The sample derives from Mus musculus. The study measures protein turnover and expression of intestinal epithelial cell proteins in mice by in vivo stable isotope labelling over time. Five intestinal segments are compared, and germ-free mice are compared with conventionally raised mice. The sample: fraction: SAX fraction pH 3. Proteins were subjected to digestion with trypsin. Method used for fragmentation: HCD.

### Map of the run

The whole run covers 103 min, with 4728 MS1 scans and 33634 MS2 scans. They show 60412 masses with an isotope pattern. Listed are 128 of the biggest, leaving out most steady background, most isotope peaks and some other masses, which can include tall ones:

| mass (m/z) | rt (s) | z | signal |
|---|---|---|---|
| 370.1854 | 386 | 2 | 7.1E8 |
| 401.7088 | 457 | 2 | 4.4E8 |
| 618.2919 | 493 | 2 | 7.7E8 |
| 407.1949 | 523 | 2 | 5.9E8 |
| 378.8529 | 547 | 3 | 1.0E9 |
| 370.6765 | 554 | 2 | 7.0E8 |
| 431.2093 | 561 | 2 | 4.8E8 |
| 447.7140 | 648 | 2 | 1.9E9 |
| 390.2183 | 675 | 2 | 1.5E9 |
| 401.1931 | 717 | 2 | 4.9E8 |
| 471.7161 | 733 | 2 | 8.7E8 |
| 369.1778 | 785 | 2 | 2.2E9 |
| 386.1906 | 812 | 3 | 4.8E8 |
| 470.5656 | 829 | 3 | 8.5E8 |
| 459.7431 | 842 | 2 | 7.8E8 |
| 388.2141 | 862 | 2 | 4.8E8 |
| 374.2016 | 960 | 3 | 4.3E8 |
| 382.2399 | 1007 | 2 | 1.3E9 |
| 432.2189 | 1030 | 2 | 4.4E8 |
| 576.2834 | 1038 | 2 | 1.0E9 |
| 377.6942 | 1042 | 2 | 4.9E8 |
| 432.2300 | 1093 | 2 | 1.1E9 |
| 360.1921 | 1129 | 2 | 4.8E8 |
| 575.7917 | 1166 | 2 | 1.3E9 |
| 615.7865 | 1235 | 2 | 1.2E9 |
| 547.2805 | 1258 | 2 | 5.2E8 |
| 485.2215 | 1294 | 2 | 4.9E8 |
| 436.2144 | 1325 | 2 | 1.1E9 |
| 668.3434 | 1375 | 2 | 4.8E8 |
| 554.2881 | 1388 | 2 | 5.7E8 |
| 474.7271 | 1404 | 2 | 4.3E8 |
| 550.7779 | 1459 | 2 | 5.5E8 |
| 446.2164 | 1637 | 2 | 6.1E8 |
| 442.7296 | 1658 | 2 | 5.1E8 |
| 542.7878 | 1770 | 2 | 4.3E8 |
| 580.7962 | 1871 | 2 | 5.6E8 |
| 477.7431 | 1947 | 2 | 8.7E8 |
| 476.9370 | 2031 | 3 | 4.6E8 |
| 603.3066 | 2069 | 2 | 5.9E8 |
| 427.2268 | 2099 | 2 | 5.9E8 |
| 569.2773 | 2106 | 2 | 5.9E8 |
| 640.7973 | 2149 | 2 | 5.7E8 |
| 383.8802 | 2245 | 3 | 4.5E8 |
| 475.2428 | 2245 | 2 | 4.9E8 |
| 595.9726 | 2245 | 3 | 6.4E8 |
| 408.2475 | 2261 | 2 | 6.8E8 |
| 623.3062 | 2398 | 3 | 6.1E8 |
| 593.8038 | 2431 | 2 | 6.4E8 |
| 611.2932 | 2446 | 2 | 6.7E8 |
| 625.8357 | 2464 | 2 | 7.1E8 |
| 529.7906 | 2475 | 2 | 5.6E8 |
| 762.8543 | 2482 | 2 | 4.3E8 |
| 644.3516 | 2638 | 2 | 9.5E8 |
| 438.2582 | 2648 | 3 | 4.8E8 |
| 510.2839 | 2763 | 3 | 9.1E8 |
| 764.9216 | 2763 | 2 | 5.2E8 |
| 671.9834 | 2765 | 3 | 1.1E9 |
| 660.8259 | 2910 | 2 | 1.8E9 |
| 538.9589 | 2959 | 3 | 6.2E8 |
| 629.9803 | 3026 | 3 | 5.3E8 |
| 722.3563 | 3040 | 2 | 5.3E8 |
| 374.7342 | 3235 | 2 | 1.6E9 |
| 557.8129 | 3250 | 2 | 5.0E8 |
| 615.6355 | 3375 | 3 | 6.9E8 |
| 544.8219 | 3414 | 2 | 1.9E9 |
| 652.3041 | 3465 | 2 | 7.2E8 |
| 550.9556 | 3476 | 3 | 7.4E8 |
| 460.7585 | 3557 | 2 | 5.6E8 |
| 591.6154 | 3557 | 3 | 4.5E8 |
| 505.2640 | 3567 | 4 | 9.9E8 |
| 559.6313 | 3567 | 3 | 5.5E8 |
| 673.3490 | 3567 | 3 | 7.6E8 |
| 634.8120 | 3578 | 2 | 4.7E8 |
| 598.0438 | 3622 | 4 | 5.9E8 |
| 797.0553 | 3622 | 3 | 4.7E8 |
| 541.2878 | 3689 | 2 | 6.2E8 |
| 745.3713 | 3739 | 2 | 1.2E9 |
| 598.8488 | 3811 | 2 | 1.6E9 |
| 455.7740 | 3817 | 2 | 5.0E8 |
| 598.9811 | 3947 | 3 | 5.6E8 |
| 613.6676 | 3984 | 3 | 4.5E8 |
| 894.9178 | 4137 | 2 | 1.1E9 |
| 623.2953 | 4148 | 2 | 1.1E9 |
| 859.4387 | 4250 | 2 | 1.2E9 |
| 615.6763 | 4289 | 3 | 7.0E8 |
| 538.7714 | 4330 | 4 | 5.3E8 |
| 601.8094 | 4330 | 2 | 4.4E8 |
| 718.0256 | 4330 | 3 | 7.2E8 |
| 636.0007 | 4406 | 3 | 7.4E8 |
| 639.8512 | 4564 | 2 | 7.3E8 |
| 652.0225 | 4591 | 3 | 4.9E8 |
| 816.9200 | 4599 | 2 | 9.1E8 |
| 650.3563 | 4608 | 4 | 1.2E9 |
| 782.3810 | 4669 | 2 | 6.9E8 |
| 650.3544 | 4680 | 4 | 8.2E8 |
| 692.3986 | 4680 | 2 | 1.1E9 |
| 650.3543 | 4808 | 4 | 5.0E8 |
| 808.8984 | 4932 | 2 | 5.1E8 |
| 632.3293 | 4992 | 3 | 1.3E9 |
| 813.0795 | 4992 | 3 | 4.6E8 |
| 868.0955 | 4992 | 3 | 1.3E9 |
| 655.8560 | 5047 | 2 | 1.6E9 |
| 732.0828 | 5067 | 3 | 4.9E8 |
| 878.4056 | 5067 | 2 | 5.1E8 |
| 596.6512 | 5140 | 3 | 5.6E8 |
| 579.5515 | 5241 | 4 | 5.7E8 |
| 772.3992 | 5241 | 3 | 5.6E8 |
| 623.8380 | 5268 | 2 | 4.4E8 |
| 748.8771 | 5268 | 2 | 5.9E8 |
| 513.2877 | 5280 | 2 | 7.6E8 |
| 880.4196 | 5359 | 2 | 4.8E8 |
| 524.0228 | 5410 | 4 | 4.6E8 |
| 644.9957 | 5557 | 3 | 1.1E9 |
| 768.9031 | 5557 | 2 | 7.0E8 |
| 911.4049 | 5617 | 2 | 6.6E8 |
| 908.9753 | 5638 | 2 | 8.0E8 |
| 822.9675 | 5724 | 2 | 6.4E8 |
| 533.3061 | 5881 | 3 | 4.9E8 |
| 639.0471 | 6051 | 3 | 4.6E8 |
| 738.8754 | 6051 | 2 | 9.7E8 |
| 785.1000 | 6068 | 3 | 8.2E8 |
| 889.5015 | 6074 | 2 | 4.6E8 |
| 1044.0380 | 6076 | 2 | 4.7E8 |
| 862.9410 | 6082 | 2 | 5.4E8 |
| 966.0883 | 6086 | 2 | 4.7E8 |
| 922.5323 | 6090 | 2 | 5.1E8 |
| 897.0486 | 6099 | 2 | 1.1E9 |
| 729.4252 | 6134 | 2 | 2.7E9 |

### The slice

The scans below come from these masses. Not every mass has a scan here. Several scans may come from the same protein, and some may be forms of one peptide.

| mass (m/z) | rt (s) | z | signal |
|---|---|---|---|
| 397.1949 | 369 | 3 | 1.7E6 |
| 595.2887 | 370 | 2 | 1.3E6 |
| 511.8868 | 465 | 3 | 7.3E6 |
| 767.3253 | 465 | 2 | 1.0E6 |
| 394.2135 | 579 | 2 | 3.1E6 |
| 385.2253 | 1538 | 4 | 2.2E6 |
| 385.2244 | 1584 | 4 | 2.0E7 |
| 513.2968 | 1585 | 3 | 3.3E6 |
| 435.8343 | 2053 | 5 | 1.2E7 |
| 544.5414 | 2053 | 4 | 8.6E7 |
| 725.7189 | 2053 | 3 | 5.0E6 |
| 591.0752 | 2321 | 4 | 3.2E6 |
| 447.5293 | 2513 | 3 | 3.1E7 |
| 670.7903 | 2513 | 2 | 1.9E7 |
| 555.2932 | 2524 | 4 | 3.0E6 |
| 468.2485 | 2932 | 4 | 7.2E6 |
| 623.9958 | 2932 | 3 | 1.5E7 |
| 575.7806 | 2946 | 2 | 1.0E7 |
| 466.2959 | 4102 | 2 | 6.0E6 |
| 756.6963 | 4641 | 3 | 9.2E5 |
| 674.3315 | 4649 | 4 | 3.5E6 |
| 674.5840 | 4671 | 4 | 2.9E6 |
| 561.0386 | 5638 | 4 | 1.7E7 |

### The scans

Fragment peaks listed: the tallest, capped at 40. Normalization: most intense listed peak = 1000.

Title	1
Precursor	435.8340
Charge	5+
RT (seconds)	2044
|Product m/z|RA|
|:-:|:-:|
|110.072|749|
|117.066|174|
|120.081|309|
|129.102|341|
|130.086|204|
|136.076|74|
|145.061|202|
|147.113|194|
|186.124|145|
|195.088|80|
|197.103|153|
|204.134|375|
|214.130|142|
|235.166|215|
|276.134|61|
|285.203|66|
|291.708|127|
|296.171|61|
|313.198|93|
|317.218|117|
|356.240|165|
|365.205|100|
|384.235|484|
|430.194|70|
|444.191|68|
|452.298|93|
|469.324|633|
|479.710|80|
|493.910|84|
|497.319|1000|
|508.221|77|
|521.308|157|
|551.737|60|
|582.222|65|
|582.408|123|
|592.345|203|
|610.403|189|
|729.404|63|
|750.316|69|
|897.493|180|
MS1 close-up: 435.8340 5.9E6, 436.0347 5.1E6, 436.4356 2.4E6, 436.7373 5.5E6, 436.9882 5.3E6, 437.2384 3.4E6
Likeliest peptide: GRVALLSGGGSGHEPAHAGFIGK, probability 99%
Source protein: Triokinase/FMN cyclase (Tkfc, Q8VC30)
Fragment annotation:
immonium H: 110.072
SG-CO internal: 117.066
immonium F: 120.081
y1-H2O: 129.102
y1-NH3: 130.086
SG internal: 145.061
y1: 147.113
y2-H2O: 186.124
GH internal: 195.088
b2-NH3: 197.103
y2: 204.134
b2: 214.130
AGF internal: 276.134
a3: 285.203
b3-NH3: 296.171
b3: 313.198
y3: 317.218
a4: 356.240
y7 2+: 365.205
b4: 384.235
a5: 469.324
b5: 497.319
y5: 521.308
a6: 582.408
y6: 592.345
b6: 610.403
y7: 729.404
y9: 897.493

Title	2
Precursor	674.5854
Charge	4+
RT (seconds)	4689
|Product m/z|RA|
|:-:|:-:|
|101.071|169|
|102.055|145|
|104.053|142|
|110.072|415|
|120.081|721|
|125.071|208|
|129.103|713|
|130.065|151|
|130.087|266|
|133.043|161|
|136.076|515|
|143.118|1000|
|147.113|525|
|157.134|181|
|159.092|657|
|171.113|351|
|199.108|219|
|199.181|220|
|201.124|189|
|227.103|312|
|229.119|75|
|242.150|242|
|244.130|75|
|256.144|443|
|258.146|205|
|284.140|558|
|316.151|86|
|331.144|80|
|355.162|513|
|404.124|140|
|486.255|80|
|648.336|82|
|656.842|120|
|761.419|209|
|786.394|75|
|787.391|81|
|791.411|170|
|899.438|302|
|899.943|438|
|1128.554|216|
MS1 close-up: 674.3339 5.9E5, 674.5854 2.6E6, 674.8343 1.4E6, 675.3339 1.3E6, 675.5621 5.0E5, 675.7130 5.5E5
Likeliest peptide: GLSDLQPWPEQMAIAC[+57.0215]GSRAHLEK picked at isotope +1, probability 90%
Source protein: Dolichyl-phosphate beta-glucosyltransferase (Alg5, Q9DB25)
Fragment annotation:
immonium Q: 101.071
immonium E: 102.055
immonium M: 104.053
immonium H: 110.072
y1-H2O: 129.103
y1-NH3: 130.087
immonium C(cam): 133.043
a2: 143.118
y1: 147.113
immonium W: 159.092
b2: 171.113
PE-CO internal: 199.108
LS internal: 201.124
PE internal: 227.103
DL internal: 229.119
LQ internal: 242.150
PW-CO internal: 256.144
b3: 258.146
PW internal: 284.140
LSD internal: 316.151
QMA internal: 331.144
b4-H2O: 355.162
b5: 486.255
y12-NH3 2+: 648.336
y12 2+: 656.842
y14 2+: 786.394
y16 2+: 899.438
y16 2+ isotope: 899.943
y10: 1128.554

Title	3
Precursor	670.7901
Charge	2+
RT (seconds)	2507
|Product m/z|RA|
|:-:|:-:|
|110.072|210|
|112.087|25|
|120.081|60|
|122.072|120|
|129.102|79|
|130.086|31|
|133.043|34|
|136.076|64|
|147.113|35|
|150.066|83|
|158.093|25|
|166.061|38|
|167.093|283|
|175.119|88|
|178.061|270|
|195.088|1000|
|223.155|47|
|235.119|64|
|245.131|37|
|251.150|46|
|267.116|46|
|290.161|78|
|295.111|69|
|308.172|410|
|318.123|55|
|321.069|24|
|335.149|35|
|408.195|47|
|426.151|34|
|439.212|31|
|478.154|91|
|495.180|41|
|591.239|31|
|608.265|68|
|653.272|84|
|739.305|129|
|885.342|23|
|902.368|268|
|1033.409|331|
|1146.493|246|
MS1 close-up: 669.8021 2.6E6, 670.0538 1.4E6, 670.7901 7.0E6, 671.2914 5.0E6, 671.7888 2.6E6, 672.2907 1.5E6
Likeliest peptide: GHLMYMLC[+57.0215]C[+57.0215]R, probability 99%
Source protein: Defensin, alpha, 30 (Defa30, E9QPZ2)
Fragment annotation:
immonium H: 110.072
immonium R-NH3: 112.087
immonium C(cam): 133.043
immonium Y: 136.076
y1-NH3: 158.093
a2: 167.093
y1: 175.119
b2: 195.088
HL-CO internal: 223.155
LM internal: 245.131
HL internal: 251.150
MY-CO internal: 267.116
b3-H2O: 290.161
MY internal: 295.111
b3: 308.172
y2-NH3: 318.123
C[+57.0215]C[+57.0215] internal: 321.069
y2: 335.149
LMY internal: 408.195
MYM internal: 426.151
b4: 439.212
y3-NH3: 478.154
y3: 495.180
y4-NH3: 591.239
y4: 608.265
y5: 739.305
y6-NH3: 885.342
y6: 902.368
y7: 1033.409
y8: 1146.493

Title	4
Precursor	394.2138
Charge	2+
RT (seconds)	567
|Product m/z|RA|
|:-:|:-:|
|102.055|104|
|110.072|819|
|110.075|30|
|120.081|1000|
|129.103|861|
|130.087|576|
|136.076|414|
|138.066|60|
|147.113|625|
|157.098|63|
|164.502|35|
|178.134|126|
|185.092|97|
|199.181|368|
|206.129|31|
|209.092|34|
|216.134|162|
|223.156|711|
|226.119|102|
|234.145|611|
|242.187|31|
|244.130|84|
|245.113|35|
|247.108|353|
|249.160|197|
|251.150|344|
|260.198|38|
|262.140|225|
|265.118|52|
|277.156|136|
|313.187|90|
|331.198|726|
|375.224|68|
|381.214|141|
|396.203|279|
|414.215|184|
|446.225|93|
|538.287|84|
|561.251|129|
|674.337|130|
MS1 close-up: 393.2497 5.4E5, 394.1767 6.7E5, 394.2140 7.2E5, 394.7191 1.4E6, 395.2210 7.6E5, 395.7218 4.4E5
Likeliest peptide: LLDDPSK, probability 99%
Source protein: SWI/SNF-related matrix-associated actin-dependent regulator of chromatin subfamily D member 2 (Smarcd2, Q99JR8) (or a close relative)
Fragment annotation:
y1-H2O: 129.103
y1-NH3: 130.087
y1: 147.113
a2: 199.181
y2-H2O: 216.134
y2: 234.145
y3-H2O: 313.187
y3: 331.198
y4: 446.225
y5: 561.251
y6: 674.337

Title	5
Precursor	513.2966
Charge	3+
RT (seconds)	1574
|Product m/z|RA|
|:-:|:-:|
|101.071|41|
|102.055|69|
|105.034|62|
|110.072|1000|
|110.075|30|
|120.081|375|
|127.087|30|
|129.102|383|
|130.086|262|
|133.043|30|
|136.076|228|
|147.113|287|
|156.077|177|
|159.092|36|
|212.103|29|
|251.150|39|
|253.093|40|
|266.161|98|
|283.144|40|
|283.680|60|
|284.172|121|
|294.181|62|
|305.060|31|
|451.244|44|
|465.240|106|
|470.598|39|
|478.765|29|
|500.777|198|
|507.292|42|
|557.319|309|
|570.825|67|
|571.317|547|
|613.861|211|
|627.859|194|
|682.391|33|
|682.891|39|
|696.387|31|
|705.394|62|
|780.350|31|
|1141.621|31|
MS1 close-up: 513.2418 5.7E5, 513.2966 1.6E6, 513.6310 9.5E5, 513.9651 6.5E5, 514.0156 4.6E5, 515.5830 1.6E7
Likeliest peptide: AGRRGLC[+57.0215]GTVLIHK, probability 90%
Source protein: Triokinase/FMN cyclase (Tkfc, Q8VC30)
Fragment annotation:
a2: 101.071
immonium H: 110.072
y1-H2O: 129.102
y1-NH3: 130.086
immonium C(cam): 133.043
y1: 147.113
IH internal: 251.150
y2-H2O: 266.161
y2: 284.172
b9 2+: 465.240
precursor-H2O 3+: 507.292
b11 2+: 571.317
b12 2+: 627.859
b13 2+: 696.387
b11: 1141.621

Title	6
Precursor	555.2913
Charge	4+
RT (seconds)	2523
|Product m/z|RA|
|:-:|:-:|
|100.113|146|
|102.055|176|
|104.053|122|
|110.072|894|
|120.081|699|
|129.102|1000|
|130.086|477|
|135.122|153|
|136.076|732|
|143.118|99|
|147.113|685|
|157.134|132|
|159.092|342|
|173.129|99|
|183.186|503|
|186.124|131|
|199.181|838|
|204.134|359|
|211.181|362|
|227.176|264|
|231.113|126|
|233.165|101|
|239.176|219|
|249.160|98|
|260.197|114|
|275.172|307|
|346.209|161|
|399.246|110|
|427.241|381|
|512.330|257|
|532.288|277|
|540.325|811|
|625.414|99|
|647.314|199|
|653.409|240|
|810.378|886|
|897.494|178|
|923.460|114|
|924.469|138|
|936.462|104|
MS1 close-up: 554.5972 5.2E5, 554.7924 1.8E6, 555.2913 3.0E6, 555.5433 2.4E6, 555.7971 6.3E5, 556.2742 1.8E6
Likeliest peptide: [+43.0058]-GRVALLSGGGSGHEPAHAGFIGK, probability 35%
Source protein: Triokinase/FMN cyclase (Tkfc, Q8VC30), if the peptide is right
Fragment annotation:
immonium E: 102.055
immonium H: 110.072
immonium F: 120.081
y1-H2O: 129.102
y1-NH3: 130.086
y1: 147.113
y2-H2O: 186.124
y2: 204.134
a4: 399.246
b4: 427.241
a5: 512.330
b5: 540.325
a6: 625.414
b6: 653.409
y9: 897.494
y20-NH3 2+: 923.460

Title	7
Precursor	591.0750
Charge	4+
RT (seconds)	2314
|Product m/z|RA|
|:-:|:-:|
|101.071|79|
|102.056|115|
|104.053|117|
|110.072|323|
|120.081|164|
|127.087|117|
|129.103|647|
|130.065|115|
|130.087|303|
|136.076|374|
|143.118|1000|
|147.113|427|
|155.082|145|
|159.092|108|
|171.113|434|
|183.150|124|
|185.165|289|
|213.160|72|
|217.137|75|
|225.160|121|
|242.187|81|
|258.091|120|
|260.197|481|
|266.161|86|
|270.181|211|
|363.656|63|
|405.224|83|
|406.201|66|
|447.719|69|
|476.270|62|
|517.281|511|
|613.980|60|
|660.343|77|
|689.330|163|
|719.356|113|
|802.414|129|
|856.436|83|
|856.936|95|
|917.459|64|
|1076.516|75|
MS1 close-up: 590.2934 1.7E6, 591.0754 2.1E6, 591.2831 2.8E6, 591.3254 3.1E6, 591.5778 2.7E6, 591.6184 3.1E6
Likeliest peptide: GLVLGPIHKNQKDEINETDLK, probability 90%
Source protein: Amino acid transporter heavy chain SLC3A2 (Slc3a2, P10852)
Fragment annotation:
immonium Q: 101.071
immonium E: 102.056
immonium H: 110.072
GP-CO internal: 127.087
y1-H2O: 129.103
y1-NH3: 130.087
a2: 143.118
y1: 147.113
GP internal: 155.082
b2: 171.113
LV-CO internal: 185.165
LV internal: 213.160
a3: 242.187
y2: 260.197
HK internal: 266.161
b3: 270.181
GPIH internal: 405.224
y4: 476.270
y17 3+: 660.343
y6: 719.356
y14 2+: 856.436
y14 2+ isotope: 856.936
y9: 1076.516

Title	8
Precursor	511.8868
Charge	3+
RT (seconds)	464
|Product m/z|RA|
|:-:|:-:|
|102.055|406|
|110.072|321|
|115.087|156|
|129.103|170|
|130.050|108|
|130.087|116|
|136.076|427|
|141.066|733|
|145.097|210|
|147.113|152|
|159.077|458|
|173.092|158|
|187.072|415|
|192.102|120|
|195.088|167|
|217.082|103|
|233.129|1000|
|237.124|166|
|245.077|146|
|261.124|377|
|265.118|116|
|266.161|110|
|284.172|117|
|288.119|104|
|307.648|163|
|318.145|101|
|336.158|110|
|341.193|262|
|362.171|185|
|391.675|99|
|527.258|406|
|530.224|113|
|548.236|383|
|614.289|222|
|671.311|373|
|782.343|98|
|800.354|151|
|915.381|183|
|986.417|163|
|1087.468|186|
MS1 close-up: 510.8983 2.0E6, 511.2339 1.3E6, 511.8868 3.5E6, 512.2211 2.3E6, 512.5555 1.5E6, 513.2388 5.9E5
Likeliest peptide: ADPYTADEGSGEGHK, probability 99%
Source protein: Ubiquitin carboxyl-terminal hydrolase 47 (Usp47, Q8BY87)
Fragment annotation:
immonium E: 102.055
immonium H: 110.072
y1-H2O: 129.103
y1-NH3: 130.087
immonium Y: 136.076
TA-CO internal: 145.097
y1: 147.113
a2: 159.077
TA internal: 173.092
b2: 187.072
GH internal: 195.088
DE-CO internal: 217.082
PY-CO internal: 233.129
YT-CO internal: 237.124
DE internal: 245.077
PY internal: 261.124
YT internal: 265.118
y2-H2O: 266.161
y2: 284.172
TAD internal: 288.119
y6 2+: 307.648
y7 2+: 336.158
y3: 341.193
PYT internal: 362.171
y8-H2O 2+: 391.675
y5: 527.258
b5-H2O: 530.224
b5: 548.236
y6: 614.289
y7: 671.311
y8-H2O: 782.343
y8: 800.354
y9: 915.381
y10: 986.417
y11: 1087.468

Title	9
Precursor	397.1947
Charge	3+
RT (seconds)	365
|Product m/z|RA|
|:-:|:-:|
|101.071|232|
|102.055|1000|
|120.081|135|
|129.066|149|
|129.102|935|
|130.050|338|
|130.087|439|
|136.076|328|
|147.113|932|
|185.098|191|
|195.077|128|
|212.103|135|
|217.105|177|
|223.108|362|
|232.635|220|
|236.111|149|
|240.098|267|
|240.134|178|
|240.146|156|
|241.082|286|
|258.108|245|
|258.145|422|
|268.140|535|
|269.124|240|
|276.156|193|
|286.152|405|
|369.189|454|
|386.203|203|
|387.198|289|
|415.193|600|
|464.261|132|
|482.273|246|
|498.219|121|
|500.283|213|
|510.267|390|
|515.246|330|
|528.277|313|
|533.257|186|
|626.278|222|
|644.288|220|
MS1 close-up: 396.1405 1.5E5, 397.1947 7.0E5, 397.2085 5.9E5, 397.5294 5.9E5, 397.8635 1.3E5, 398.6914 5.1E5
Likeliest peptide: ERELEEQEK, probability 99%
Source protein: Ubiquitin carboxyl-terminal hydrolase 47 (Usp47, Q8BY87)
Fragment annotation:
immonium Q: 101.071
a1: 102.055
y1-H2O: 129.102
y1-NH3: 130.087
y1: 147.113
EQ-H2O internal: 240.098
EQ internal: 258.108
y2-H2O: 258.145
b2-H2O: 268.140
b2-NH3: 269.124
y2: 276.156
b2: 286.152
y3-H2O: 386.203
a3: 387.198
b3: 415.193
a4: 500.283
b4-H2O: 510.267
y4-H2O: 515.246
b4: 528.277
y4: 533.257
y5-H2O: 644.288

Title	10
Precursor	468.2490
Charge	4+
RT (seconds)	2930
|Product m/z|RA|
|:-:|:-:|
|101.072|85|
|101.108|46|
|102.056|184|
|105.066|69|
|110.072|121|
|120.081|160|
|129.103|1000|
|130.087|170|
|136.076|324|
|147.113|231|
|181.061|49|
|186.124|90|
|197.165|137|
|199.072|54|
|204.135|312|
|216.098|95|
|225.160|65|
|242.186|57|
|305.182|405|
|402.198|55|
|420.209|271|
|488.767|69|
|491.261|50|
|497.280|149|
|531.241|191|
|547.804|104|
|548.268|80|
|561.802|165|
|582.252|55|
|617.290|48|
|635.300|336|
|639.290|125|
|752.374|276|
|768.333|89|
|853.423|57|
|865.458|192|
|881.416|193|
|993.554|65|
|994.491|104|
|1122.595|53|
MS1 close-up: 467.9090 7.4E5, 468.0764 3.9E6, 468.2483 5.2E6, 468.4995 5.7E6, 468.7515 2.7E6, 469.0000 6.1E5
Likeliest peptide: KLIGRYFDEISQDTGK, probability 99%
Source protein: Eukaryotic peptide chain release factor subunit 1 (Etf1, Q8BWY3)
Fragment annotation:
immonium Q: 101.072
a1: 101.108
immonium E: 102.056
immonium F: 120.081
y1-H2O: 129.103
y1-NH3: 130.087
immonium Y: 136.076
y1: 147.113
y2-H2O: 186.124
y2: 204.135
SQ internal: 216.098
b2-NH3: 225.160
b2: 242.186
y3: 305.182
y4-H2O: 402.198
y4: 420.209
b8-NH3 2+: 488.767
b8 2+: 497.280
y5-NH3: 531.241
y5: 548.268
b9 2+: 561.802
y6-H2O: 617.290
y6: 635.300
b8: 993.554
b9: 1122.595

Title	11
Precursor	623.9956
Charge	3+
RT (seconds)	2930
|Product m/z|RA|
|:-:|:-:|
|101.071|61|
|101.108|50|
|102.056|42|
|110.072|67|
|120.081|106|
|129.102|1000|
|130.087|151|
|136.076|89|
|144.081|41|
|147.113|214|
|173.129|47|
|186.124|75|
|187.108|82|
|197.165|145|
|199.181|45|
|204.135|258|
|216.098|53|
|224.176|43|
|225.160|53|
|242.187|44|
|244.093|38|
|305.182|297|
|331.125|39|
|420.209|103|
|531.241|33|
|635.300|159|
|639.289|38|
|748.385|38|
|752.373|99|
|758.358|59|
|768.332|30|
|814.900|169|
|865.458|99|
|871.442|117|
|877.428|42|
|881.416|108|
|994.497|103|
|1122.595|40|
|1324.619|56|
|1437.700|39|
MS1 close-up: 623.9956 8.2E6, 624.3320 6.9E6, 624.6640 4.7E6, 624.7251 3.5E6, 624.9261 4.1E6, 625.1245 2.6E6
The same neutral mass as scan 10, in a different charge state and at about the same time. Recurring here: that scan's b2, b9, y1, y2, y3, y4 and y6.
Likeliest peptide: KLIGRYFDEISQDTGK, probability 99%
Source protein: Eukaryotic peptide chain release factor subunit 1 (Etf1, Q8BWY3)
Fragment annotation:
immonium Q: 101.071
a1: 101.108
immonium E: 102.056
immonium F: 120.081
y1-H2O: 129.102
y1-NH3: 130.087
immonium Y: 136.076
y1: 147.113
y2-H2O: 186.124
y2-NH3: 187.108
y2: 204.135
SQ internal: 216.098
b2-H2O: 224.176
b2-NH3: 225.160
b2: 242.187
QD internal: 244.093
y3: 305.182
SQD internal: 331.125
y4: 420.209
y5-NH3: 531.241
y6: 635.300
y7: 748.385
y13 2+: 758.358
y14 2+: 814.900
y15 2+: 871.442
y8: 877.428
b9: 1122.595

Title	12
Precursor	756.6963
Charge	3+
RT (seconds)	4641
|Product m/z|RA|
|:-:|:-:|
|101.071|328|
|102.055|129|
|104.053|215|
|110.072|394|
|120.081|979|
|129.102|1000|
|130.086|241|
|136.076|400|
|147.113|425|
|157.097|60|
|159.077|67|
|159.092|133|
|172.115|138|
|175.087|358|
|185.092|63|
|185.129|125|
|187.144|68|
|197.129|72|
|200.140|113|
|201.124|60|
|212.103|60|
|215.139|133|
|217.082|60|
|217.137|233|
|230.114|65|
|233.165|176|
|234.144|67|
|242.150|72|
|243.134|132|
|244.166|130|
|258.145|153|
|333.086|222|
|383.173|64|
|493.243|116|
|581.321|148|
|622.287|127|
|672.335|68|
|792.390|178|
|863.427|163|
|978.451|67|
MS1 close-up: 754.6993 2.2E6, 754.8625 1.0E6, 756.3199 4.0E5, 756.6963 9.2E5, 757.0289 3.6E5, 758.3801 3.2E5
Likeliest peptide: AKTDLPTWSAAM[+15.9949]DAGLESMQK picked at isotope +1, probability 90%
Source protein: Triokinase/FMN cyclase (Tkfc, Q8VC30)
Fragment annotation:
immonium Q: 101.071
immonium E: 102.055
immonium M: 104.053
y1-H2O: 129.102
y1-NH3: 130.086
y1: 147.113
immonium W: 159.092
b2: 200.140
SAA-H2O internal: 212.103
SAA internal: 230.114
AGL internal: 242.150
y2-NH3: 258.145
y4: 493.243
y5: 622.287
y7: 792.390
y8: 863.427
y9: 978.451

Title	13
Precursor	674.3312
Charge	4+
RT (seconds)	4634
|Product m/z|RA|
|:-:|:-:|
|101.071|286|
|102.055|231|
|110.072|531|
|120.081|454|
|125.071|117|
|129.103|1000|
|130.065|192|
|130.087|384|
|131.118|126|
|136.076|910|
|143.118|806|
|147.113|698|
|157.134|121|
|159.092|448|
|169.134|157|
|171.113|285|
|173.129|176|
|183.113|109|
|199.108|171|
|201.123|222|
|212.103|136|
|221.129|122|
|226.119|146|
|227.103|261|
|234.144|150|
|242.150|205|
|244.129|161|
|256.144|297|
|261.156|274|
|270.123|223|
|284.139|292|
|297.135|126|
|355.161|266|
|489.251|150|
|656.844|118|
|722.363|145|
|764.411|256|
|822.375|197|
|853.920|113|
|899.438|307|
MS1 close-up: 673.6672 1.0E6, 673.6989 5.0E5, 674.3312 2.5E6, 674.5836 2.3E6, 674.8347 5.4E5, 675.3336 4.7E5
Likeliest peptide: GLSDLQPWPEQMAIAC[+57.0215]GSRAHLEK, probability 60%
Source protein: Dolichyl-phosphate beta-glucosyltransferase (Alg5, Q9DB25), if the peptide is right
Fragment annotation:
immonium Q: 101.071
immonium E: 102.055
immonium H: 110.072
y1-H2O: 129.103
y1-NH3: 130.087
a2: 143.118
y1: 147.113
immonium W: 159.092
b2: 171.113
b4-H2O: 355.161
y12 2+: 656.844
y13 2+: 722.363
y16 2+: 899.438

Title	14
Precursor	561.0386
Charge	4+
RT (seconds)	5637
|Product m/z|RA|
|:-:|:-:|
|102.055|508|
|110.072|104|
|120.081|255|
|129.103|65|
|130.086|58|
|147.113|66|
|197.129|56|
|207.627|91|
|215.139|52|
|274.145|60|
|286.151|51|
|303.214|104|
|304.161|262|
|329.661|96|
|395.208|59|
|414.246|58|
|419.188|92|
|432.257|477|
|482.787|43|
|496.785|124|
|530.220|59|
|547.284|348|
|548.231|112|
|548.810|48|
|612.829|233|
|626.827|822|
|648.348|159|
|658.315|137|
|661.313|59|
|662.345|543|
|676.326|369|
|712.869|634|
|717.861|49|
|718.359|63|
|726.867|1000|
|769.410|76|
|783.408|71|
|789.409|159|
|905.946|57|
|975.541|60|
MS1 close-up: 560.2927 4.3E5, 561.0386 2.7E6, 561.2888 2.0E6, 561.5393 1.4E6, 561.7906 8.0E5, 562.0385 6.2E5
Likeliest peptide: [+57.0215]-FGATLEIVTDKSQEGSQFVK, probability 30%
Source protein: Eukaryotic peptide chain release factor subunit 1 (Etf1, Q8BWY3), if the peptide is right
Fragment annotation:
immonium E: 102.055
immonium F: 120.081
y1-H2O: 129.103
y1-NH3: 130.086
y1: 147.113
y3 2+: 197.129
b5: 547.284
b6-H2O: 658.315
b6: 676.326
y13-H2O 2+: 717.861
y13-NH3 2+: 718.359
y13 2+: 726.867
y14 2+: 783.408
b7: 789.409

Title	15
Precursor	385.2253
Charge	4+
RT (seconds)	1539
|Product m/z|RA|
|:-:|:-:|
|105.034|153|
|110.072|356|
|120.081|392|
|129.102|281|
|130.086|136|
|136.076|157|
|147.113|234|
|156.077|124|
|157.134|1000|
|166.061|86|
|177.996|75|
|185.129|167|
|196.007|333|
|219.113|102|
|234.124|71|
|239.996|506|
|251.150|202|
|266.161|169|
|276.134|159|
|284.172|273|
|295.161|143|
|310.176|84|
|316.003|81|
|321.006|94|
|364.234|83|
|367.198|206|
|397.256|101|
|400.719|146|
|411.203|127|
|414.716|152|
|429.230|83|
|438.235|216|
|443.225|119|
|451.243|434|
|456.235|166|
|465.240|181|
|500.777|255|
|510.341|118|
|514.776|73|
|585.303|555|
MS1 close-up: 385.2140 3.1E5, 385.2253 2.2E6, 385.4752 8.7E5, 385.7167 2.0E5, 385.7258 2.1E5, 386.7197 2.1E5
Same neutral mass as scan 5, in a different charge state. Shared peaks include that scan's b9 2+, y1 and y2.
Likeliest peptide: AGRRGLC[+57.0215]GTVLIHK, probability 90%
Source protein: Triokinase/FMN cyclase (Tkfc, Q8VC30)
Fragment annotation:
immonium H: 110.072
y1-H2O: 129.102
y1-NH3: 130.086
y1: 147.113
y2-H2O: 266.161
y2: 284.172
LIH internal: 364.234
y3: 397.256
b8 2+: 414.716
b9-H2O 2+: 456.235
b9 2+: 465.240
y4: 510.341
b10 2+: 514.776

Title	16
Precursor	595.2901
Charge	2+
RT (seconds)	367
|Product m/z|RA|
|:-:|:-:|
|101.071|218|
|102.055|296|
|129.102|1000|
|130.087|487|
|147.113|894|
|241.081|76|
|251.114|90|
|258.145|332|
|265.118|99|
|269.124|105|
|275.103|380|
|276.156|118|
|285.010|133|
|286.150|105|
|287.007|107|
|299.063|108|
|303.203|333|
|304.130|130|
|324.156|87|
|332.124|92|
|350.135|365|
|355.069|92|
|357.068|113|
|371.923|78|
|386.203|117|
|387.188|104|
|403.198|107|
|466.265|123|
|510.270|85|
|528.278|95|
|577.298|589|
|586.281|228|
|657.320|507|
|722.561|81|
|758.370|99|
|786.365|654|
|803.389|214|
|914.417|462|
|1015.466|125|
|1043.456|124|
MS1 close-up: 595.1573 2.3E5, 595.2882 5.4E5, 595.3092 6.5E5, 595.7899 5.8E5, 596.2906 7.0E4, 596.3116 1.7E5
Same neutral mass as scan 9, at another charge and at about the same time. Shared peaks include scan 9's b2, b4, y1 and y2.
Likeliest peptide: ERELEEQEK, probability 99%
Source protein: Ubiquitin carboxyl-terminal hydrolase 47 (Usp47, Q8BY87)
Fragment annotation:
immonium Q: 101.071
a1: 102.055
y1-H2O: 129.102
y1-NH3: 130.087
y1: 147.113
y2-H2O: 258.145
b2-NH3: 269.124
y2: 276.156
b2: 286.150
y3-H2O: 386.203
y3-NH3: 387.188
b4-H2O: 510.270
b4: 528.278
precursor-H2O 2+: 586.281
b5: 657.320
a6: 758.370
b6: 786.365
b7: 914.417
a8: 1015.466
b8: 1043.456

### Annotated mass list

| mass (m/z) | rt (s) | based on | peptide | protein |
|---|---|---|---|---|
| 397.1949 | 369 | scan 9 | ERELEEQEK | Usp47 |
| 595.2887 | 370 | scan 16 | ERELEEQEK | Usp47 |
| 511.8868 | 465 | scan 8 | ADPYTADEGSGEGHK | Usp47 |
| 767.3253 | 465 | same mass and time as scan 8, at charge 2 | ADPYTADEGSGEGHK | Usp47 |
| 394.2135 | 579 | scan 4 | LLDDPSK | Smarcd2 (or a close relative) |
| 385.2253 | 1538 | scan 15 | AGRRGLC[+57.0215]GTVLIHK | Tkfc |
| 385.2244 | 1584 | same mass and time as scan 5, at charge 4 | AGRRGLC[+57.0215]GTVLIHK | Tkfc |
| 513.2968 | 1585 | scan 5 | AGRRGLC[+57.0215]GTVLIHK | Tkfc |
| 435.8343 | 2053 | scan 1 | GRVALLSGGGSGHEPAHAGFIGK | Tkfc |
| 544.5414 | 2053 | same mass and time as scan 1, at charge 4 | GRVALLSGGGSGHEPAHAGFIGK | Tkfc |
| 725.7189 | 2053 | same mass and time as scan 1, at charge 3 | GRVALLSGGGSGHEPAHAGFIGK | Tkfc |
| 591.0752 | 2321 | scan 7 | GLVLGPIHKNQKDEINETDLK | Slc3a2 |
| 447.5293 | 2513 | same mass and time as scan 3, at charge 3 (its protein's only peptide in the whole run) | GHLMYMLC[+57.0215]C[+57.0215]R | Defa30 (rests on one peptide) |
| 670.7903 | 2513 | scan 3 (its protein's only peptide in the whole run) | GHLMYMLC[+57.0215]C[+57.0215]R | Defa30 (rests on one peptide) |
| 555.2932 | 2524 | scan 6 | [+43.0058]-GRVALLSGGGSGHEPAHAGFIGK (only a guess) | Tkfc, if the peptide is right |
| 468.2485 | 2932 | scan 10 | KLIGRYFDEISQDTGK | Etf1 |
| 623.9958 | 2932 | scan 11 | KLIGRYFDEISQDTGK | Etf1 |
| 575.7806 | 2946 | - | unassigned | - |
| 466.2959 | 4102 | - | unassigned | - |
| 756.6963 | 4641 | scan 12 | AKTDLPTWSAAM[+15.9949]DAGLESMQK picked at isotope +1 | Tkfc |
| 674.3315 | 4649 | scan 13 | GLSDLQPWPEQMAIAC[+57.0215]GSRAHLEK (uncertain) | Alg5, if the peptide is right |
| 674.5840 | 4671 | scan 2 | GLSDLQPWPEQMAIAC[+57.0215]GSRAHLEK picked at isotope +1 | Alg5 |
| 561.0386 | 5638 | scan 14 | [+57.0215]-FGATLEIVTDKSQEGSQFVK (only a guess) | Etf1, if the peptide is right |

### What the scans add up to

- Scans 1, 5, 12 and 15: 3 peptides of Triokinase/FMN cyclase (Tkfc, Q8VC30). These scans cover residues 47-69, 149-162 and 464-484 of its 578 residues. Scan 6 may belong here too.
- Scans 8, 9 and 16: 2 peptides of Ubiquitin carboxyl-terminal hydrolase 47 (Usp47, Q8BY87). These scans cover residues 589-597 and 1037-1051 of its 1376 residues.